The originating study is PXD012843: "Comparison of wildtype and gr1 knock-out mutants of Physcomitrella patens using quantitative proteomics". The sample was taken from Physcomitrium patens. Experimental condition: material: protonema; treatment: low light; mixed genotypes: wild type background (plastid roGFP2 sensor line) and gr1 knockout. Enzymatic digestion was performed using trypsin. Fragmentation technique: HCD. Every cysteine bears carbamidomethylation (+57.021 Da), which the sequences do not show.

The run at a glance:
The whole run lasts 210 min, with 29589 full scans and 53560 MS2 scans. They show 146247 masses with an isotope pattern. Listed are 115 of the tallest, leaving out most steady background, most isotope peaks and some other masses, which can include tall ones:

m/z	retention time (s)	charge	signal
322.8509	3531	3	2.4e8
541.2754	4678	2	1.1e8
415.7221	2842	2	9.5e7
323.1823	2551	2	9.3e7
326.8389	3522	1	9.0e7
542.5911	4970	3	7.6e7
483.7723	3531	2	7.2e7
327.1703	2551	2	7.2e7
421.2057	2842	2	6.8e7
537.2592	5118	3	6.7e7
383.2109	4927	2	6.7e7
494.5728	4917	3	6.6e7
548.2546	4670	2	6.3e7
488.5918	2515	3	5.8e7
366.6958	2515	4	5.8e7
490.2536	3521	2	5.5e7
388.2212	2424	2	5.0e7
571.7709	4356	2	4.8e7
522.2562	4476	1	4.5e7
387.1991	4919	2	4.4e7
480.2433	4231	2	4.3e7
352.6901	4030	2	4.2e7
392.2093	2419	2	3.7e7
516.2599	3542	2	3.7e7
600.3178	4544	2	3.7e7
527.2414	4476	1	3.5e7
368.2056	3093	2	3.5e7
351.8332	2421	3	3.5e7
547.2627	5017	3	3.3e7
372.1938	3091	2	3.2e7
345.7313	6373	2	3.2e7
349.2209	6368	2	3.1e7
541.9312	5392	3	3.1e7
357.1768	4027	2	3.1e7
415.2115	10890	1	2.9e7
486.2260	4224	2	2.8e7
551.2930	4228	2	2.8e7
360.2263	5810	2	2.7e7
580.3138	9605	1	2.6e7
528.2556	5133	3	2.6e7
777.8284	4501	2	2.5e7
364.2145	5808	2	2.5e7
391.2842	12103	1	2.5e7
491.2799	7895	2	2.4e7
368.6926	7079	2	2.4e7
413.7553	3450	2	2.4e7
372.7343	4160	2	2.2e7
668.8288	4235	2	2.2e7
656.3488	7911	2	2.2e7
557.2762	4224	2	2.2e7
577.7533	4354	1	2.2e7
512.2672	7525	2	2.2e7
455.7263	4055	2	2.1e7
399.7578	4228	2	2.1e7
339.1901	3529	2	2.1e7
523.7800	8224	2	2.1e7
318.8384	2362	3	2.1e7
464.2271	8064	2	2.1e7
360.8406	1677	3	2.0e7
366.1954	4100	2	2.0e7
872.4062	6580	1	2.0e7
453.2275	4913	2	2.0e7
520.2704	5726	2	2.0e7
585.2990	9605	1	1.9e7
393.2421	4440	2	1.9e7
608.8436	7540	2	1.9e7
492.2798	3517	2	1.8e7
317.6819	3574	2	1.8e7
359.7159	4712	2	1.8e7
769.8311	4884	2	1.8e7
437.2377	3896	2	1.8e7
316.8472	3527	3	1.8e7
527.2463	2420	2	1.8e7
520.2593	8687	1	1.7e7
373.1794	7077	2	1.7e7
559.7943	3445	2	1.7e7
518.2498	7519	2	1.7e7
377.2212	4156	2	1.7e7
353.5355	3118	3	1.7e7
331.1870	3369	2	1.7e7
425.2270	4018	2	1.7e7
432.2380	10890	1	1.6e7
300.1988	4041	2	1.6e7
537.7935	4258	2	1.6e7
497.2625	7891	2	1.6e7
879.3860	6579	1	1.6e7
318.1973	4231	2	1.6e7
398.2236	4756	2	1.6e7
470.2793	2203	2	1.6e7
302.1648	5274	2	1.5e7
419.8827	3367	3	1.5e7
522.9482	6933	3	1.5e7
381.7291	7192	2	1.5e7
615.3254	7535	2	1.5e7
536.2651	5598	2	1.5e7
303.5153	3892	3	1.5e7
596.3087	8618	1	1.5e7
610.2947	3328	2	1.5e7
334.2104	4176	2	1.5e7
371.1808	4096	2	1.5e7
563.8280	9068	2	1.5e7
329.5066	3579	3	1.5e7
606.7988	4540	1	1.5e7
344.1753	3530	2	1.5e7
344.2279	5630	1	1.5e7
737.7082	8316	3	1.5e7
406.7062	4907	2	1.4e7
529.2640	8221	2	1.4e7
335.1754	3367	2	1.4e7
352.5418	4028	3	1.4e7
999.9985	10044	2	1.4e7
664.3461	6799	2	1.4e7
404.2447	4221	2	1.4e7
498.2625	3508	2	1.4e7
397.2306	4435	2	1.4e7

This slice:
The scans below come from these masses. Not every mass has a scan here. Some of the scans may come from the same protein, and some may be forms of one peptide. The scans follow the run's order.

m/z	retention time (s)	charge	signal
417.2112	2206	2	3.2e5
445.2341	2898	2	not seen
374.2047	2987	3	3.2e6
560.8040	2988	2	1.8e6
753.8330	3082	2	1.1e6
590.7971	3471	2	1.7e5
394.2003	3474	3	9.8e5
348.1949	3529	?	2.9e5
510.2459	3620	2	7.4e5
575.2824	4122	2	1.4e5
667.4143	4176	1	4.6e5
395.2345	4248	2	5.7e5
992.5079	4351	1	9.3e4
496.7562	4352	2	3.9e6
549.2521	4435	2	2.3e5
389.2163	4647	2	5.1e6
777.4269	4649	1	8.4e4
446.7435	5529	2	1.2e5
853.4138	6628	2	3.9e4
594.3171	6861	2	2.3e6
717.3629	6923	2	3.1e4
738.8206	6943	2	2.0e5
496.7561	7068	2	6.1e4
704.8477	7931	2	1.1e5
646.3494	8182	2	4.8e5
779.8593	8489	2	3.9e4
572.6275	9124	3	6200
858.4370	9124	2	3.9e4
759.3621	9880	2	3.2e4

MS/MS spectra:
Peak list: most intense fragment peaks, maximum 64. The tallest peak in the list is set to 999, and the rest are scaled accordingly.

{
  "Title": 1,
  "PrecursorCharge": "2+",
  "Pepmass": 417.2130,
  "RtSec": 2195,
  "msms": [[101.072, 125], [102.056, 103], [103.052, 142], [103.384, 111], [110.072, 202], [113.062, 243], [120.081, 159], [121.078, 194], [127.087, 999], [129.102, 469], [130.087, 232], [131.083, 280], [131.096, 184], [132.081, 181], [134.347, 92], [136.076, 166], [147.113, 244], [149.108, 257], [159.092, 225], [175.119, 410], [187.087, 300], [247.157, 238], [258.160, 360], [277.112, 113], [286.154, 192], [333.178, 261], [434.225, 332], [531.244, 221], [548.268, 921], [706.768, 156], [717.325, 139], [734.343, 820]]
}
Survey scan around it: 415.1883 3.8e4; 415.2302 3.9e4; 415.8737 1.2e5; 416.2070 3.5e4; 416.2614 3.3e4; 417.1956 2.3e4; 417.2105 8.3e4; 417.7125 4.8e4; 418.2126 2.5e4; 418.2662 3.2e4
Possible sequences:
1. VWNTGEK (prob. 0.95)
Protein: GDSL esterase/lipase (LOC112274425, A9T7R2)
Explained peaks: 147.113 y1; 333.178 y3; 434.225 y4; 548.268 y5; 734.343 y6; 286.154 b2; 129.102 y1-H2O; 130.087 y1-NH3; 531.244 y5-NH3; 717.325 y6-NH3; 258.160 a2; 102.056 E immonium; 159.092 W immonium

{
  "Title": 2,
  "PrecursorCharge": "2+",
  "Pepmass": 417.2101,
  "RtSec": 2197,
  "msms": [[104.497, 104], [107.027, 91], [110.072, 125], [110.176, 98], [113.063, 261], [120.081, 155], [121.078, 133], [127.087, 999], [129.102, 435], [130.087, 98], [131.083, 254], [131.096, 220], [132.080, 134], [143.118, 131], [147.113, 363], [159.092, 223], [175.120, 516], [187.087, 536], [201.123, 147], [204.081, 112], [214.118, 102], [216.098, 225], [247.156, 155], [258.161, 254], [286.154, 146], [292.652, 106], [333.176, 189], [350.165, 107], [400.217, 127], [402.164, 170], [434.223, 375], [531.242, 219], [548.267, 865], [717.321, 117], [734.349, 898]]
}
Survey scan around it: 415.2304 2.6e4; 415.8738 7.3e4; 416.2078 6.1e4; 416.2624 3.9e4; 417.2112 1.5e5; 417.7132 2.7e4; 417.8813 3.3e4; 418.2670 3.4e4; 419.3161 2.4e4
The same precursor as scan 1 and at about the same time. The peaks in common include scan 1's b2, y1, y3, y4, y5 and y6.
Possible sequences:
1. VWNTGEK (prob. 0.95)
Protein: GDSL esterase/lipase (LOC112274425, A9T7R2)
Explained peaks: 147.113 y1; 333.176 y3; 434.223 y4; 548.267 y5; 734.349 y6; 286.154 b2; 129.102 y1-H2O; 130.087 y1-NH3; 531.242 y5-NH3; 717.321 y6-NH3; 258.161 a2; 216.098 int(NT); 402.164 int(NTGE); 159.092 W immonium

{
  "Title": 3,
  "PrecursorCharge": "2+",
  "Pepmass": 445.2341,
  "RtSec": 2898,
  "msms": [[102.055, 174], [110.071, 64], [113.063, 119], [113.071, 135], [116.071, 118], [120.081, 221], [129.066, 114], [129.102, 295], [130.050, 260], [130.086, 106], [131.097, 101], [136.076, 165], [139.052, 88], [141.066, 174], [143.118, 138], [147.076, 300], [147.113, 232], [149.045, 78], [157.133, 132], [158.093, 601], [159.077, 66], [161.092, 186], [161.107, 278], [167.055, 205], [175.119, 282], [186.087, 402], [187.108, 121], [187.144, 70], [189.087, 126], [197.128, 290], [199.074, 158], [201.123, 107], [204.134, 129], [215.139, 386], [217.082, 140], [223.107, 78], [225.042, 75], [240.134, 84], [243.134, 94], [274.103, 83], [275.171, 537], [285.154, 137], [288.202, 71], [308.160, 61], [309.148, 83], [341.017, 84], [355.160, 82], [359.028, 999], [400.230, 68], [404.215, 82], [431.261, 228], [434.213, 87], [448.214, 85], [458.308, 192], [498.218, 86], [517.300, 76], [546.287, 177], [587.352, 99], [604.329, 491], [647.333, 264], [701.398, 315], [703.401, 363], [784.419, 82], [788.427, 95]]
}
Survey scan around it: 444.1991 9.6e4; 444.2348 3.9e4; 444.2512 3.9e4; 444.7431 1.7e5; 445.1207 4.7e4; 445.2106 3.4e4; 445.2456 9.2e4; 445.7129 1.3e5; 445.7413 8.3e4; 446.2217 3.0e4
Possible sequences:
1. EITDGVAGK (prob. 0.99)
Protein: Long-chain-fatty-acid--CoA ligase (LOC112282871, A9TF59)
Explained peaks: 147.113 y1; 204.134 y2; 275.171 y3; 431.261 y5; 546.287 y6; 647.333 y7; 243.134 b2; 129.102 y1-H2O; 130.086 y1-NH3; 187.108 y2-NH3; 498.218 b5-H2O; 102.055 a1; 215.139 a2; 274.103 int(TDG); 285.154 int(GVAG)

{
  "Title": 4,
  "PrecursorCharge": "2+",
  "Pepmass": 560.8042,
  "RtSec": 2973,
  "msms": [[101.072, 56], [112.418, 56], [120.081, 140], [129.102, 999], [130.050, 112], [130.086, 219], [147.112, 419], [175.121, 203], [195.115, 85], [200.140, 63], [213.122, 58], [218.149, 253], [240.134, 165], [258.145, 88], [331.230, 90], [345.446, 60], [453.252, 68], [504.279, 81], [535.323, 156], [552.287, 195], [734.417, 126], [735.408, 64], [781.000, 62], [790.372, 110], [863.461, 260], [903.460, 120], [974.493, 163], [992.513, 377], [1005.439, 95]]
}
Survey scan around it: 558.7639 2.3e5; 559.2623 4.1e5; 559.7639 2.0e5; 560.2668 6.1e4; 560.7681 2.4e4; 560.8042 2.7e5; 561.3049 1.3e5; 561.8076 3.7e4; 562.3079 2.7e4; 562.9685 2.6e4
Possible sequences:
1. KEEAQGFLAK (prob. 0.99)
Protein: Sugar phosphate transporter domain-containing protein (LOC112289645, A0A7I4F1A0)
Explained peaks: 147.112 y1; 218.149 y2; 331.230 y3; 535.323 y5; 734.417 y7; 863.461 y8; 258.145 b2; 790.372 b7; 903.460 b8; 974.493 b9; 129.102 y1-H2O; 130.086 y1-NH3; 200.140 y2-H2O; 240.134 b2-H2O; 552.287 parent-NH3++; 101.072 Q immonium; 120.081 F immonium

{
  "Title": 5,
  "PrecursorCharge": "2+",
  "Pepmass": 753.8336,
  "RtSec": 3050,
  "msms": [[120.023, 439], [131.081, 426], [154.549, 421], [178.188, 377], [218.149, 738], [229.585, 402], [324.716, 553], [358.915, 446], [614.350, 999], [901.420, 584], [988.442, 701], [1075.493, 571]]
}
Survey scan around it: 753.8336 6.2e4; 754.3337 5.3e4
Possible sequences:
1. ASASDSSGDDPAEVAK (prob. 0.90)
Protein: Sugar phosphate transporter domain-containing protein (LOC112289645, A0A7I4F1A0)
Explained peaks: 218.149 y2; 614.350 y6; 901.420 y9; 988.442 y10; 1075.493 y11; 131.081 a2

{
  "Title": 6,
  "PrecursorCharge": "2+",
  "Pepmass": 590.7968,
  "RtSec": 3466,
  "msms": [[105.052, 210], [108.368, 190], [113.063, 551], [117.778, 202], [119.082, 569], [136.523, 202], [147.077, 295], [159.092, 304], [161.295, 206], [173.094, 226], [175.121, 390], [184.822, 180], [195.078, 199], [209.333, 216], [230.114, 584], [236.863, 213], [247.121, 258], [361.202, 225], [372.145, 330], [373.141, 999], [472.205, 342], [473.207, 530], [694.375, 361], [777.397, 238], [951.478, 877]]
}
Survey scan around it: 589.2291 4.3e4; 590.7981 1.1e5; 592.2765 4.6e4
Possible sequences:
1. TQGEAPVHWR (prob. 0.90)
Protein: glycerate dehydrogenase (LOC112272755, A9U188)
Explained peaks: 175.121 y1; 361.202 y2; 694.375 y5; 951.478 y8; 230.114 b2; 159.092 W immonium

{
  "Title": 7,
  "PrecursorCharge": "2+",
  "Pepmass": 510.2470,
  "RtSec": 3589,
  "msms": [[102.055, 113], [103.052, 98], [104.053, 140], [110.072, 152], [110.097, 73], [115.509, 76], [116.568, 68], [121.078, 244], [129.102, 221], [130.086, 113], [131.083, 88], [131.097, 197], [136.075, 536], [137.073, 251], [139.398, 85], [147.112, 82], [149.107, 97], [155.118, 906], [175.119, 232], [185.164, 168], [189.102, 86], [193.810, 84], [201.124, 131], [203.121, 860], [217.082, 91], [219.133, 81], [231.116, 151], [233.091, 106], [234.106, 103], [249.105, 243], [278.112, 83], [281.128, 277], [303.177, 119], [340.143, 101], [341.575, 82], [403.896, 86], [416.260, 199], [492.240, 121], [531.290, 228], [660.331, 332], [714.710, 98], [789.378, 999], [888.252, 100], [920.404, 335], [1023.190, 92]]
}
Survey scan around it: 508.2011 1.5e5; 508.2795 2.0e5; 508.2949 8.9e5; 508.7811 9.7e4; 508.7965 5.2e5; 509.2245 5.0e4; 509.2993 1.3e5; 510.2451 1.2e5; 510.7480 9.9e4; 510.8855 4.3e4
Possible sequences:
1. VMEEDLQR (prob. 0.99)
Protein: T-complex protein 1 subunit eta (LOC112286941, A9RUB6)
Explained peaks: 175.119 y1; 303.177 y2; 416.260 y3; 531.290 y4; 660.331 y5; 789.378 y6; 920.404 y7; 231.116 b2; 203.121 a2; 102.055 E immonium; 104.053 M immonium

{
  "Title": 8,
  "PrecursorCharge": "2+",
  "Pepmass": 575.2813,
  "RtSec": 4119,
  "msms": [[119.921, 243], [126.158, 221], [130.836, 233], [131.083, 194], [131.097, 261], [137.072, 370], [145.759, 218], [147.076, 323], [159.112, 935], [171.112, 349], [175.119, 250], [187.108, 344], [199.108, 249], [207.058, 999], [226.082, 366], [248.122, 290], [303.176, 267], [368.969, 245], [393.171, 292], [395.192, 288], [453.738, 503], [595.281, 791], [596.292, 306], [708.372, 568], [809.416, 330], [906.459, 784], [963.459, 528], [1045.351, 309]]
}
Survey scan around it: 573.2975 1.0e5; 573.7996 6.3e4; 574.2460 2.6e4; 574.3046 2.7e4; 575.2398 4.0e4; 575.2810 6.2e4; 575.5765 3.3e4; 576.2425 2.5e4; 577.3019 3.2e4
Possible sequences:
1. ENPTLYEGAR (prob. 0.99)
Protein: protein disulfide-isomerase (LOC112281774, A0A2K1KN59)
Explained peaks: 175.119 y1; 303.176 y3; 595.281 y5; 708.372 y6; 809.416 y7; 906.459 y8; 453.738 y8++; 226.082 b2-H2O

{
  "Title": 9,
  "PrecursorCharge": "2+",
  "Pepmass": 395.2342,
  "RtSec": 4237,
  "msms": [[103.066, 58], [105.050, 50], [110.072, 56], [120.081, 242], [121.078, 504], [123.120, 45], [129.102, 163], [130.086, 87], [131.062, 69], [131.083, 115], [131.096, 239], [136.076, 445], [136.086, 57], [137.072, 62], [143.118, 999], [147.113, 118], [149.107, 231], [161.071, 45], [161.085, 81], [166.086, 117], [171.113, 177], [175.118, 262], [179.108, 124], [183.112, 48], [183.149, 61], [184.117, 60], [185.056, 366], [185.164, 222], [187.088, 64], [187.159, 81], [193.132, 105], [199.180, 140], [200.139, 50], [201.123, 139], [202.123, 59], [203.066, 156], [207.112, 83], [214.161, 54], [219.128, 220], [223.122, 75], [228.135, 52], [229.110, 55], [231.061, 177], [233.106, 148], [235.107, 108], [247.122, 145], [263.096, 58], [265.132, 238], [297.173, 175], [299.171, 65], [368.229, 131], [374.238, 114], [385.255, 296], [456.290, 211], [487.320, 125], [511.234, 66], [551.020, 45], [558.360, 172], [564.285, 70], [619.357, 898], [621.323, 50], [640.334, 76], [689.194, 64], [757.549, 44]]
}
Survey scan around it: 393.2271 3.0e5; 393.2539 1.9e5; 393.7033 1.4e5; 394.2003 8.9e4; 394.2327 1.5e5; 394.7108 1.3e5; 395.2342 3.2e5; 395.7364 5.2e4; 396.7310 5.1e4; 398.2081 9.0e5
Possible sequences:
1. AVYAPLR (prob. 0.60)
Protein: protein disulfide-isomerase (LOC112281774, A0A2K1KN59), if the peptide is right
Explained peaks: 175.118 y1; 385.255 y3; 456.290 y4; 619.357 y5; 171.113 b2; 368.229 y3-NH3; 143.118 a2; 136.076 Y immonium

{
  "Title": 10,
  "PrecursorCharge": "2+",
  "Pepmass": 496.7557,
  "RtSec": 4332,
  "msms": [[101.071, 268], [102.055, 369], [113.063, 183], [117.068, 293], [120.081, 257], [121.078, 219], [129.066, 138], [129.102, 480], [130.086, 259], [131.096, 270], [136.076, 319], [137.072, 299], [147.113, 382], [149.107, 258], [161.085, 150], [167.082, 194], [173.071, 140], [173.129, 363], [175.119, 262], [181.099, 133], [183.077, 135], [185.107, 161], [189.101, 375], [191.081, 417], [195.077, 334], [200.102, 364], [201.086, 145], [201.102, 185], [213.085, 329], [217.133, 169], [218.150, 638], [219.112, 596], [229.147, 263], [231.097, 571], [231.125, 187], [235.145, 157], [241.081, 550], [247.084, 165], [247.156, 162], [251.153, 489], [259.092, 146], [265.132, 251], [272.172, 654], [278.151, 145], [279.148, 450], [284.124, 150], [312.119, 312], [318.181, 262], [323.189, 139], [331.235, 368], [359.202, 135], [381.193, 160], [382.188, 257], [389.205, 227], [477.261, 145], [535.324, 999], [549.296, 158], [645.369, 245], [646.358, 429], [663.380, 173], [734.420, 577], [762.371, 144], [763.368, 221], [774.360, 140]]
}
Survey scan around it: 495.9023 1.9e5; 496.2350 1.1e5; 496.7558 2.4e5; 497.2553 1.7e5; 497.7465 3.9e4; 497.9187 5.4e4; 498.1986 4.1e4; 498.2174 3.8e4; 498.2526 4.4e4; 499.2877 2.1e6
Relative to scan 4, the neutral mass is about 128.10 Da lighter. The peaks in common include scan 4's y1, y2, y3, y5 and y7.
Possible sequences:
1. EEAQGFLAK (prob. 0.99)
Protein: Sugar phosphate transporter domain-containing protein (LOC112289645, A0A7I4F1A0)
Explained peaks: 147.113 y1; 218.150 y2; 331.235 y3; 535.324 y5; 663.380 y6; 734.420 y7; 259.092 b2; 129.102 y1-H2O; 130.086 y1-NH3; 646.358 y6-NH3; 359.202 y7-NH3++; 241.081 b2-H2O; 312.119 b3-H2O; 102.055 a1; 231.097 a2; 318.181 int(GFL); 101.071 Q immonium; 120.081 F immonium

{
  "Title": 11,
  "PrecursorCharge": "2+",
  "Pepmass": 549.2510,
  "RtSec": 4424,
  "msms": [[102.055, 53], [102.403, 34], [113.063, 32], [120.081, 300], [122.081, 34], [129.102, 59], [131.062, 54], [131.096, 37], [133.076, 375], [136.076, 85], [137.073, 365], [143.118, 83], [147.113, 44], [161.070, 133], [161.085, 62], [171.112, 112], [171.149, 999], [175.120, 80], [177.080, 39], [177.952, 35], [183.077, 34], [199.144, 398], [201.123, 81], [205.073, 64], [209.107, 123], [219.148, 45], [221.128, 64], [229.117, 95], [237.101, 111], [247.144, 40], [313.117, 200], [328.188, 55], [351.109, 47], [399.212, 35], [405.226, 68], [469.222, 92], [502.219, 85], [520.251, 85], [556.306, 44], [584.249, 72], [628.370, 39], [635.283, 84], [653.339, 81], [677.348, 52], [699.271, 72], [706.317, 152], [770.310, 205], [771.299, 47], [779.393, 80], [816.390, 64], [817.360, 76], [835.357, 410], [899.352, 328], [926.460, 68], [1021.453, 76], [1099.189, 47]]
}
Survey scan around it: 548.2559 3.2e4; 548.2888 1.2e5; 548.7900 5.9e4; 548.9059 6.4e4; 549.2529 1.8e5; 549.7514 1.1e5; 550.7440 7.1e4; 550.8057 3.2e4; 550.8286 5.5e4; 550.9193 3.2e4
Possible sequences:
1. VVEADDFM[Oxidation]R (prob. 0.99)
Protein: glycerate dehydrogenase (LOC112272755, A9U188)
Explained peaks: 175.120 y1; 469.222 y3; 584.249 y4; 699.271 y5; 770.310 y6; 899.352 y7; 199.144 b2; 328.188 b3; 405.226 y3-CH4SO; 520.251 y4-CH4SO; 706.317 y6-CH4SO; 835.357 y7-CH4SO; 171.149 a2; 102.055 E immonium; 120.081 F immonium

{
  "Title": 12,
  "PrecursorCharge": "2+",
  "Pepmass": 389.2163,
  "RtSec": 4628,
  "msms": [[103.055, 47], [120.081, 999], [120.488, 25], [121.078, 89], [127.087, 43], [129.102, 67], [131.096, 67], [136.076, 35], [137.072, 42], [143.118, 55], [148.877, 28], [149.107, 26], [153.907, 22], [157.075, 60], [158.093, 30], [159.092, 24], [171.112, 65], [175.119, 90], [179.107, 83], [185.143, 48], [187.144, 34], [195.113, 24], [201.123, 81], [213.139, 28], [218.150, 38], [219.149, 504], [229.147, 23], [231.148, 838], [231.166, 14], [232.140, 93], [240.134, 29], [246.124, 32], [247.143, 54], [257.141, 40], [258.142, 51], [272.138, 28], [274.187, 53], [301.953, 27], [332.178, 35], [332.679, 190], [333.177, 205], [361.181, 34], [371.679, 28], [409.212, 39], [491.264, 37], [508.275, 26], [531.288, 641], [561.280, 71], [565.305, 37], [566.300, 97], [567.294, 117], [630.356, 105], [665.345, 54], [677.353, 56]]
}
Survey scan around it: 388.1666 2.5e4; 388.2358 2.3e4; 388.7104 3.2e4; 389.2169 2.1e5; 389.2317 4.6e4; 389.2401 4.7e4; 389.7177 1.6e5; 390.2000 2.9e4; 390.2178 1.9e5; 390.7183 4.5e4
Possible sequences:
1. FVGLEGR (prob. 0.95)
Protein: transketolase (LOC112287251, A0A2K1JYG0)
Explained peaks: 175.119 y1; 232.140 y2; 361.181 y3; 531.288 y5; 630.356 y6; 247.143 b2; 158.093 y1-NH3; 257.141 y5-H2O++; 219.149 a2; 143.118 int(GL-CO); 171.112 int(GL); 120.081 F immonium

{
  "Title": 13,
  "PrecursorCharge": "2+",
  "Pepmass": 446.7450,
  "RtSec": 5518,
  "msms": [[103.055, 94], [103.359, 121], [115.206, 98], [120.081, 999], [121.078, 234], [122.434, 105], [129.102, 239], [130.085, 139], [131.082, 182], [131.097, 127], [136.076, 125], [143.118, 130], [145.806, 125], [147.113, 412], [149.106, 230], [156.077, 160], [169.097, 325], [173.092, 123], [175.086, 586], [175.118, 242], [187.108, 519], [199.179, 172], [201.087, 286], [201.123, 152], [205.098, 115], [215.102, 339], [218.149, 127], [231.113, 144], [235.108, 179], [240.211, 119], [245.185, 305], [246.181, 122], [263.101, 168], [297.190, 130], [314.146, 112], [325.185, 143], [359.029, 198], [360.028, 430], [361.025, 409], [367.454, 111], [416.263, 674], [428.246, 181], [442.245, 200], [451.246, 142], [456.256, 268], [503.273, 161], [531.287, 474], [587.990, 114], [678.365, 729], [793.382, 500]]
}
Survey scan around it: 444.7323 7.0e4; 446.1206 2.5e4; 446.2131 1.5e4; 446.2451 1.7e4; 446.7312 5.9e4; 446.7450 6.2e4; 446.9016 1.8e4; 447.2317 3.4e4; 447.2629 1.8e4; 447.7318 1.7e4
Possible sequences: no reliable match

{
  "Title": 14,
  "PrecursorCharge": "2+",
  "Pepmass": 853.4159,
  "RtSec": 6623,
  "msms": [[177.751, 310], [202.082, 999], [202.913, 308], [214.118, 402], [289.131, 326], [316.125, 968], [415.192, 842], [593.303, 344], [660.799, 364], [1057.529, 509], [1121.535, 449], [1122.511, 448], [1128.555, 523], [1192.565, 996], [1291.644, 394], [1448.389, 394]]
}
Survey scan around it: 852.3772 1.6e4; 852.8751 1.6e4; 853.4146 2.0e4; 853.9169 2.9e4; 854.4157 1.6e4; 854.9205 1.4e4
Possible sequences:
1. NSNVVAGGGAIDM[Oxidation]ELSR (prob. 0.90)
Protein: T-complex protein 1 subunit eta (LOC112286941, A9RUB6)
Explained peaks: 1121.535 y11; 1192.565 y12; 1291.644 y13; 202.082 b2; 316.125 b3; 415.192 b4; 1057.529 y11-CH4SO; 214.118 int(NV)

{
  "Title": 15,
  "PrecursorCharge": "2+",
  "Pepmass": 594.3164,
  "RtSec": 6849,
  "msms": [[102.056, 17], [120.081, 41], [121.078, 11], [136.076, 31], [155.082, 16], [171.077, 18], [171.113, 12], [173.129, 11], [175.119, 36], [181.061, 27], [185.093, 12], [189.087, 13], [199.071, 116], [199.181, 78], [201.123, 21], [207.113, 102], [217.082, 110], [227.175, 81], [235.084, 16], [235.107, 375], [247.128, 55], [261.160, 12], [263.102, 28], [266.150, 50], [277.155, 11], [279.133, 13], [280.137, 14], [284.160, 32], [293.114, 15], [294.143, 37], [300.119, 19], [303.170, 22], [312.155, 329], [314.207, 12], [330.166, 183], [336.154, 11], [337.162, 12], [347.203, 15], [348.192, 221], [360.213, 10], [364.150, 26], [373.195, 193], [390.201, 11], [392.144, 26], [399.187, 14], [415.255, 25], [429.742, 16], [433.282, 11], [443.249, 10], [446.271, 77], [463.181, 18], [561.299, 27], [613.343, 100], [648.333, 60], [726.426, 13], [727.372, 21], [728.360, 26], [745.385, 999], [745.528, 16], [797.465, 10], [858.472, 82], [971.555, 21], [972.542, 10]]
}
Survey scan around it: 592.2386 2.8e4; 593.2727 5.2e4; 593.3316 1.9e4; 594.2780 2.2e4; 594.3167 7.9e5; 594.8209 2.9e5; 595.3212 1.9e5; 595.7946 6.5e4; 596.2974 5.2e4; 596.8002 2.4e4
Possible sequences:
1. ESLLPSDVTAR (prob. 0.99)
Protein: transketolase (LOC112287251, A0A2K1JYG0)
Explained peaks: 175.119 y1; 347.203 y3; 446.271 y4; 561.299 y5; 648.333 y6; 745.385 y7; 373.195 y7++; 858.472 y8; 429.742 y8++; 971.555 y9; 217.082 b2; 330.166 b3; 443.249 b4; 727.372 y7-H2O; 728.360 y7-NH3; 199.071 b2-H2O; 312.155 b3-H2O; 102.056 a1; 189.087 a2; 415.255 a4; 173.129 int(SL-CO); 185.093 int(PS); 199.181 int(LL-CO); 201.123 int(SL); 227.175 int(LL); 300.119 int(PSD); 314.207 int(SLL); 399.187 int(PSDV)

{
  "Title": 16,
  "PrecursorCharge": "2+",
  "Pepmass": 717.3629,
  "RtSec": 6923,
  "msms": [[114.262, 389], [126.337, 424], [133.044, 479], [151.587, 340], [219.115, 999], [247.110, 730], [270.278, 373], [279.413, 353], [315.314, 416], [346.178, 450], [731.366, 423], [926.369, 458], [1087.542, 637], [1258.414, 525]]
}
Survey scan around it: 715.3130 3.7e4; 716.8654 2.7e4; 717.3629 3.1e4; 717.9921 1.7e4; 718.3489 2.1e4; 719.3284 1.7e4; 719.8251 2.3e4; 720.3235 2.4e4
Possible sequences:
1. M[Oxidation]VVDAVASLGPDSR selected as M+1 (prob. 0.50)
Protein: T-complex protein 1 subunit eta (LOC112286941, A9RUB6), if the peptide is right
Explained peaks: 731.366 y7; 1087.542 y11; 247.110 b2; 346.178 b3; 219.115 a2

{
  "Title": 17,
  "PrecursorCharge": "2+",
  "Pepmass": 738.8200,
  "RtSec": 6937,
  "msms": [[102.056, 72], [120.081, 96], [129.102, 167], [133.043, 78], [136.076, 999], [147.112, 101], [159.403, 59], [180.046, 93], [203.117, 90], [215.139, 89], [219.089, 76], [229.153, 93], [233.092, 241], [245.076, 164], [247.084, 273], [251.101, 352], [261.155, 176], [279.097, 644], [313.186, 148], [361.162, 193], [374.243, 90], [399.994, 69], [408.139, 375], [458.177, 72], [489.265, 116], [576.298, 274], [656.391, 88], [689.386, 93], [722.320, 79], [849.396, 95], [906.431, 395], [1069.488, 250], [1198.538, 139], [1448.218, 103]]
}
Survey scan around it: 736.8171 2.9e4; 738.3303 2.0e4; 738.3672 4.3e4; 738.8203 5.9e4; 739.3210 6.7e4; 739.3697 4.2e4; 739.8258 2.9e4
Possible sequences:
1. YDEYGCLSDLNK (prob. 0.99)
Protein: GDSL esterase/lipase (LOC112274425, A9T7R2)
Explained peaks: 147.112 y1; 261.155 y2; 374.243 y3; 489.265 y4; 576.298 y5; 689.386 y6; 906.431 y8; 1069.488 y9; 1198.538 y10; 279.097 b2; 408.139 b3; 129.102 y1-H2O; 251.101 a2; 245.076 int(DE); 102.056 E immonium; 133.043 C(cam) immonium; 136.076 Y immonium

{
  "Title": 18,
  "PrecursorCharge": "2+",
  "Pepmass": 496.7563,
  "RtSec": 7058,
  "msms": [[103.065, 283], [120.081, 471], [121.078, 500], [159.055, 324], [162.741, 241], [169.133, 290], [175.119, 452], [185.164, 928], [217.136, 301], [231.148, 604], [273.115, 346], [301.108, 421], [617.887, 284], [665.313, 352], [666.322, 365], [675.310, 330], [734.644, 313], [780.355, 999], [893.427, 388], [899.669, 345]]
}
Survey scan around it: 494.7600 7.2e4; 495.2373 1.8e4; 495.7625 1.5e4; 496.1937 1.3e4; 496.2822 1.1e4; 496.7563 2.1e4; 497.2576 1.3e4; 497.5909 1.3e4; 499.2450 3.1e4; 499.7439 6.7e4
Possible sequences:
1. VLDVDEFR (prob. 0.85)
Protein: Uncharacterized protein (LOC112279915, A9T3Y6)
Explained peaks: 175.119 y1; 665.313 y5; 780.355 y6; 893.427 y7; 185.164 a2; 120.081 F immonium

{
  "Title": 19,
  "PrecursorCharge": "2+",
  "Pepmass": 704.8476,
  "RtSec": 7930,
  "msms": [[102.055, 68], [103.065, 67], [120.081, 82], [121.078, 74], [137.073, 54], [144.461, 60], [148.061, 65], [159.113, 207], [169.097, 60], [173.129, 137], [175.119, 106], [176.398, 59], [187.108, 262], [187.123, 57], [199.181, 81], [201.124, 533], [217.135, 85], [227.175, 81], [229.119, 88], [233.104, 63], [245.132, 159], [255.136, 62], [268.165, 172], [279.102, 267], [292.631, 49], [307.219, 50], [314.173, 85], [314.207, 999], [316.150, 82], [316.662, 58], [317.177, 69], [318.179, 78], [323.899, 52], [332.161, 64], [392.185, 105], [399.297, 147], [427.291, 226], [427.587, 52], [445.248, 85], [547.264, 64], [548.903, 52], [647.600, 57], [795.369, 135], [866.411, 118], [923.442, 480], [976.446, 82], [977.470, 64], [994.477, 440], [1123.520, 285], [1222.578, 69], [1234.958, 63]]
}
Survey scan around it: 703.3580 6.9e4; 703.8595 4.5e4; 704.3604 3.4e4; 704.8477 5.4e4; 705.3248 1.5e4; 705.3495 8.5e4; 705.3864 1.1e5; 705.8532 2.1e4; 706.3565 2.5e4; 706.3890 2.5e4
Possible sequences:
1. VSVEAGATFGWER (prob. 0.99)
Protein: transketolase (LOC112287251, A0A2K1JYG0)
Explained peaks: 175.119 y1; 547.264 y4; 795.369 y6; 866.411 y7; 923.442 y8; 994.477 y9; 1123.520 y10; 1222.578 y11; 187.108 b2; 976.446 y9-H2O; 169.097 b2-H2O; 268.165 b3-H2O; 159.113 a2; 316.150 int(SVE); 102.055 E immonium; 120.081 F immonium

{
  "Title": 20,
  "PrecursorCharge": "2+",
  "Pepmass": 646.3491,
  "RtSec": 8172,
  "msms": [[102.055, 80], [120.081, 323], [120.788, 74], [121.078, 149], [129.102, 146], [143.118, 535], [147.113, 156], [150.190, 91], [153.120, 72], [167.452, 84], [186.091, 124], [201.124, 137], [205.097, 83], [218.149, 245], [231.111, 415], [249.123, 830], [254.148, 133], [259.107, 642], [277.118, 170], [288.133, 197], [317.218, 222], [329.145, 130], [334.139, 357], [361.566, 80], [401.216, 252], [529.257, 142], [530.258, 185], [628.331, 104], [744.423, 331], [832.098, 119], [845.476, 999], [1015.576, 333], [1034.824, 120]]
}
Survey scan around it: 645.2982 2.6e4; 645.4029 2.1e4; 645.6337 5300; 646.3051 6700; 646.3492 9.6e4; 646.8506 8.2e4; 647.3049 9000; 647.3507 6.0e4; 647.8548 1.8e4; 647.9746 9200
Possible sequences:
1. EFGITVDNVVAK (prob. 0.99)
Protein: transketolase (LOC112287251, A0A2K1JYG0)
Explained peaks: 147.113 y1; 218.149 y2; 317.218 y3; 744.423 y7; 845.476 y8; 1015.576 y10; 277.118 b2; 334.139 b3; 129.102 y1-H2O; 201.124 y2-NH3; 628.331 y6-NH3; 259.107 b2-H2O; 530.258 b5-H2O; 102.055 a1; 249.123 a2; 205.097 int(FG); 329.145 int(VDN); 120.081 F immonium

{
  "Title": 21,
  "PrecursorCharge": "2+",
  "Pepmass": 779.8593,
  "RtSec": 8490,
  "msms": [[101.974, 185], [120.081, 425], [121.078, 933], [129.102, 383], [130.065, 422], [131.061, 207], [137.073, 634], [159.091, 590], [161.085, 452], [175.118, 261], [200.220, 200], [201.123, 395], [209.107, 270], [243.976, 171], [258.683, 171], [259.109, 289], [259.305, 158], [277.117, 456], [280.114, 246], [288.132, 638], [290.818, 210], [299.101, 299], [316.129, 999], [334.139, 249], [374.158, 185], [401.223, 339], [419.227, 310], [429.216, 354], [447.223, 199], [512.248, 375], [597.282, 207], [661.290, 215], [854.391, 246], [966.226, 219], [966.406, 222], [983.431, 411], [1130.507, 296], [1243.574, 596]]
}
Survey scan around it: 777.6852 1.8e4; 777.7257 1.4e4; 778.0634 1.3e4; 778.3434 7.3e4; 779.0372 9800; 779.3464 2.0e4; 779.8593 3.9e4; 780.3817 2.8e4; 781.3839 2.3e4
Possible sequences:
1. WELFEEQSAEYK (prob. 0.90)
Protein: transketolase (LOC112287251, A0A2K1JYG0)
Explained peaks: 597.282 y5; 854.391 y7; 983.431 y8; 1130.507 y9; 1243.574 y10; 316.129 b2; 429.216 b3; 129.102 y1-H2O; 966.406 y8-NH3; 288.132 a2; 401.223 a3; 120.081 F immonium; 159.091 W immonium

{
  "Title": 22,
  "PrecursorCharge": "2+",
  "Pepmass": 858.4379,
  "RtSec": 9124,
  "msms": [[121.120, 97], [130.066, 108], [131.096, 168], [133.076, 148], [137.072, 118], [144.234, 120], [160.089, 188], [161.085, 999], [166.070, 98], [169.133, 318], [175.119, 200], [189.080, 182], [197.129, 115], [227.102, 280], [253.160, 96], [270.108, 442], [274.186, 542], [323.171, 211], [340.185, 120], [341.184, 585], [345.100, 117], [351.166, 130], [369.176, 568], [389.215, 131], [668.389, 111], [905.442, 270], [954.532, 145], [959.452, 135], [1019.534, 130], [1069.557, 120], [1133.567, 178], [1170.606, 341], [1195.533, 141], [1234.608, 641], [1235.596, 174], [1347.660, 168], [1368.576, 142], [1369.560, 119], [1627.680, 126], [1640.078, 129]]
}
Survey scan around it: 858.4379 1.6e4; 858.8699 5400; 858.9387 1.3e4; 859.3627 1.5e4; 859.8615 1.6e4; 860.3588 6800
Possible sequences:
1. DGPVITDLGNM[Oxidation]VVDVR (prob. 0.99)
Protein: ribose-5-phosphate isomerase (LOC112272703, A0A2K1IXK1)
Explained peaks: 175.119 y1; 274.186 y2; 389.215 y3; 905.442 y8; 1133.567 y10; 1234.608 y11; 270.108 b3; 369.176 b4; 954.532 y9-CH4SO; 1069.557 y10-CH4SO; 1170.606 y11-CH4SO; 351.166 b4-H2O; 341.184 a4

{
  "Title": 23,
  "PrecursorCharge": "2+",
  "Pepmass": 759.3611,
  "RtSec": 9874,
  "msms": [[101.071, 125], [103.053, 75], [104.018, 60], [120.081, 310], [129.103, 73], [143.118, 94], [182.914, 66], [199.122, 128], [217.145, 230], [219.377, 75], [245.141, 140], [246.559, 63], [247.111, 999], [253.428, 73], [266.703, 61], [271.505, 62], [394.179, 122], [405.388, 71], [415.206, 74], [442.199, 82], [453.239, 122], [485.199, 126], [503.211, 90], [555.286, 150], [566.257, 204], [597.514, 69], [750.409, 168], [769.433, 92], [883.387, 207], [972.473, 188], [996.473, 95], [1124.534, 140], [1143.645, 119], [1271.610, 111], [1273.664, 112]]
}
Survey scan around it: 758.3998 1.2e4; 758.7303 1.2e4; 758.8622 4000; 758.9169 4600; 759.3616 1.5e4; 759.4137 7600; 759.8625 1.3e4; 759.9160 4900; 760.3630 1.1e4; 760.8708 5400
Possible sequences:
1. HAEIDPYGIQFPM (prob. 0.85)
Protein: GDSL esterase/lipase (LOC112274425, A9T7R2)
Explained peaks: 247.111 y2; 394.179 y3; 566.257 b5; 883.387 b8; 442.199 b8++; 996.473 b9; 1124.534 b10; 1271.610 b11; 101.071 Q immonium; 120.081 F immonium

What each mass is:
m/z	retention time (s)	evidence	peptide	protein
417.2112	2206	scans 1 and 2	VWNTGEK	GDSL esterase/lipase (A9T7R2)
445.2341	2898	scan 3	EITDGVAGK	Long-chain-fatty-acid--CoA ligase (A9TF59)
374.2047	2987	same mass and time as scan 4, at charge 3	KEEAQGFLAK	Sugar phosphate transporter domain-containing protein (A0A7I4F1A0)
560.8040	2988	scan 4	KEEAQGFLAK	Sugar phosphate transporter domain-containing protein (A0A7I4F1A0)
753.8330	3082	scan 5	ASASDSSGDDPAEVAK	Sugar phosphate transporter domain-containing protein (A0A7I4F1A0)
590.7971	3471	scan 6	TQGEAPVHWR	glycerate dehydrogenase (A9U188)
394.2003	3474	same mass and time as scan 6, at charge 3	TQGEAPVHWR	glycerate dehydrogenase (A9U188)
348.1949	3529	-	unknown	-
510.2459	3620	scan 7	VMEEDLQR	T-complex protein 1 subunit eta (A9RUB6)
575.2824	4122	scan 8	ENPTLYEGAR	protein disulfide-isomerase (A0A2K1KN59)
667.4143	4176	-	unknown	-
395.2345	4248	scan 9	AVYAPLR (uncertain)	protein disulfide-isomerase (A0A2K1KN59), if the peptide is right
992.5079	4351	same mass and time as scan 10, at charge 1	EEAQGFLAK	Sugar phosphate transporter domain-containing protein (A0A7I4F1A0)
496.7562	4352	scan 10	EEAQGFLAK	Sugar phosphate transporter domain-containing protein (A0A7I4F1A0)
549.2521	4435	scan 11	VVEADDFM[Oxidation]R	glycerate dehydrogenase (A9U188)
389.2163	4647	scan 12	FVGLEGR	transketolase (A0A2K1JYG0)
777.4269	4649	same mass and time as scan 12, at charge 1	FVGLEGR	transketolase (A0A2K1JYG0)
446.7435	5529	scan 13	unknown	-
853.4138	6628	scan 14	NSNVVAGGGAIDM[Oxidation]ELSR	T-complex protein 1 subunit eta (A9RUB6)
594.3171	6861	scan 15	ESLLPSDVTAR	transketolase (A0A2K1JYG0)
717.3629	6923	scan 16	M[Oxidation]VVDAVASLGPDSR selected as M+1 (only a guess)	T-complex protein 1 subunit eta (A9RUB6), if the peptide is right
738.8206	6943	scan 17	YDEYGCLSDLNK	GDSL esterase/lipase (A9T7R2)
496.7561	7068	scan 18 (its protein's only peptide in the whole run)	VLDVDEFR	Uncharacterized protein (A9T3Y6) (rests on one peptide)
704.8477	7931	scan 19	VSVEAGATFGWER	transketolase (A0A2K1JYG0)
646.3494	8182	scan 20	EFGITVDNVVAK	transketolase (A0A2K1JYG0)
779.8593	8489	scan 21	WELFEEQSAEYK	transketolase (A0A2K1JYG0)
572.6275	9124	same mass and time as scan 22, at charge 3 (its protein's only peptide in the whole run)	DGPVITDLGNM[Oxidation]VVDVR	ribose-5-phosphate isomerase (A0A2K1IXK1) (rests on one peptide)
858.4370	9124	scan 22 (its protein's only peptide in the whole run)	DGPVITDLGNM[Oxidation]VVDVR	ribose-5-phosphate isomerase (A0A2K1IXK1) (rests on one peptide)
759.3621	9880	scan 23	HAEIDPYGIQFPM	GDSL esterase/lipase (A9T7R2)

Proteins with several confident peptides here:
- Scans 1, 2, 17 and 23: 3 peptides of GDSL esterase/lipase (LOC112274425, A9T7R2). These scans cover residues 57-69, 123-129 and 267-278 of its 414 residues.
- Scans 4, 5 and 10: 3 peptides of Sugar phosphate transporter domain-containing protein (LOC112289645, A0A7I4F1A0). These scans cover residues 214-229 and 232-241 of its 549 residues.
- Scans 6 and 11: 2 peptides of glycerate dehydrogenase (LOC112272755, A9U188). These scans cover residues 138-146 and 216-225 of its 391 residues.
- Scans 7 and 14: 2 peptides of T-complex protein 1 subunit eta (LOC112286941, A9RUB6). These scans cover residues 312-319 and 400-416 of its 558 residues. Scan 16 may belong here too.
- Scans 12, 15, 19, 20 and 21: 5 peptides of transketolase (LOC112287251, A0A2K1JYG0). These scans cover residues 670-712 and 731-742 of its 748 residues.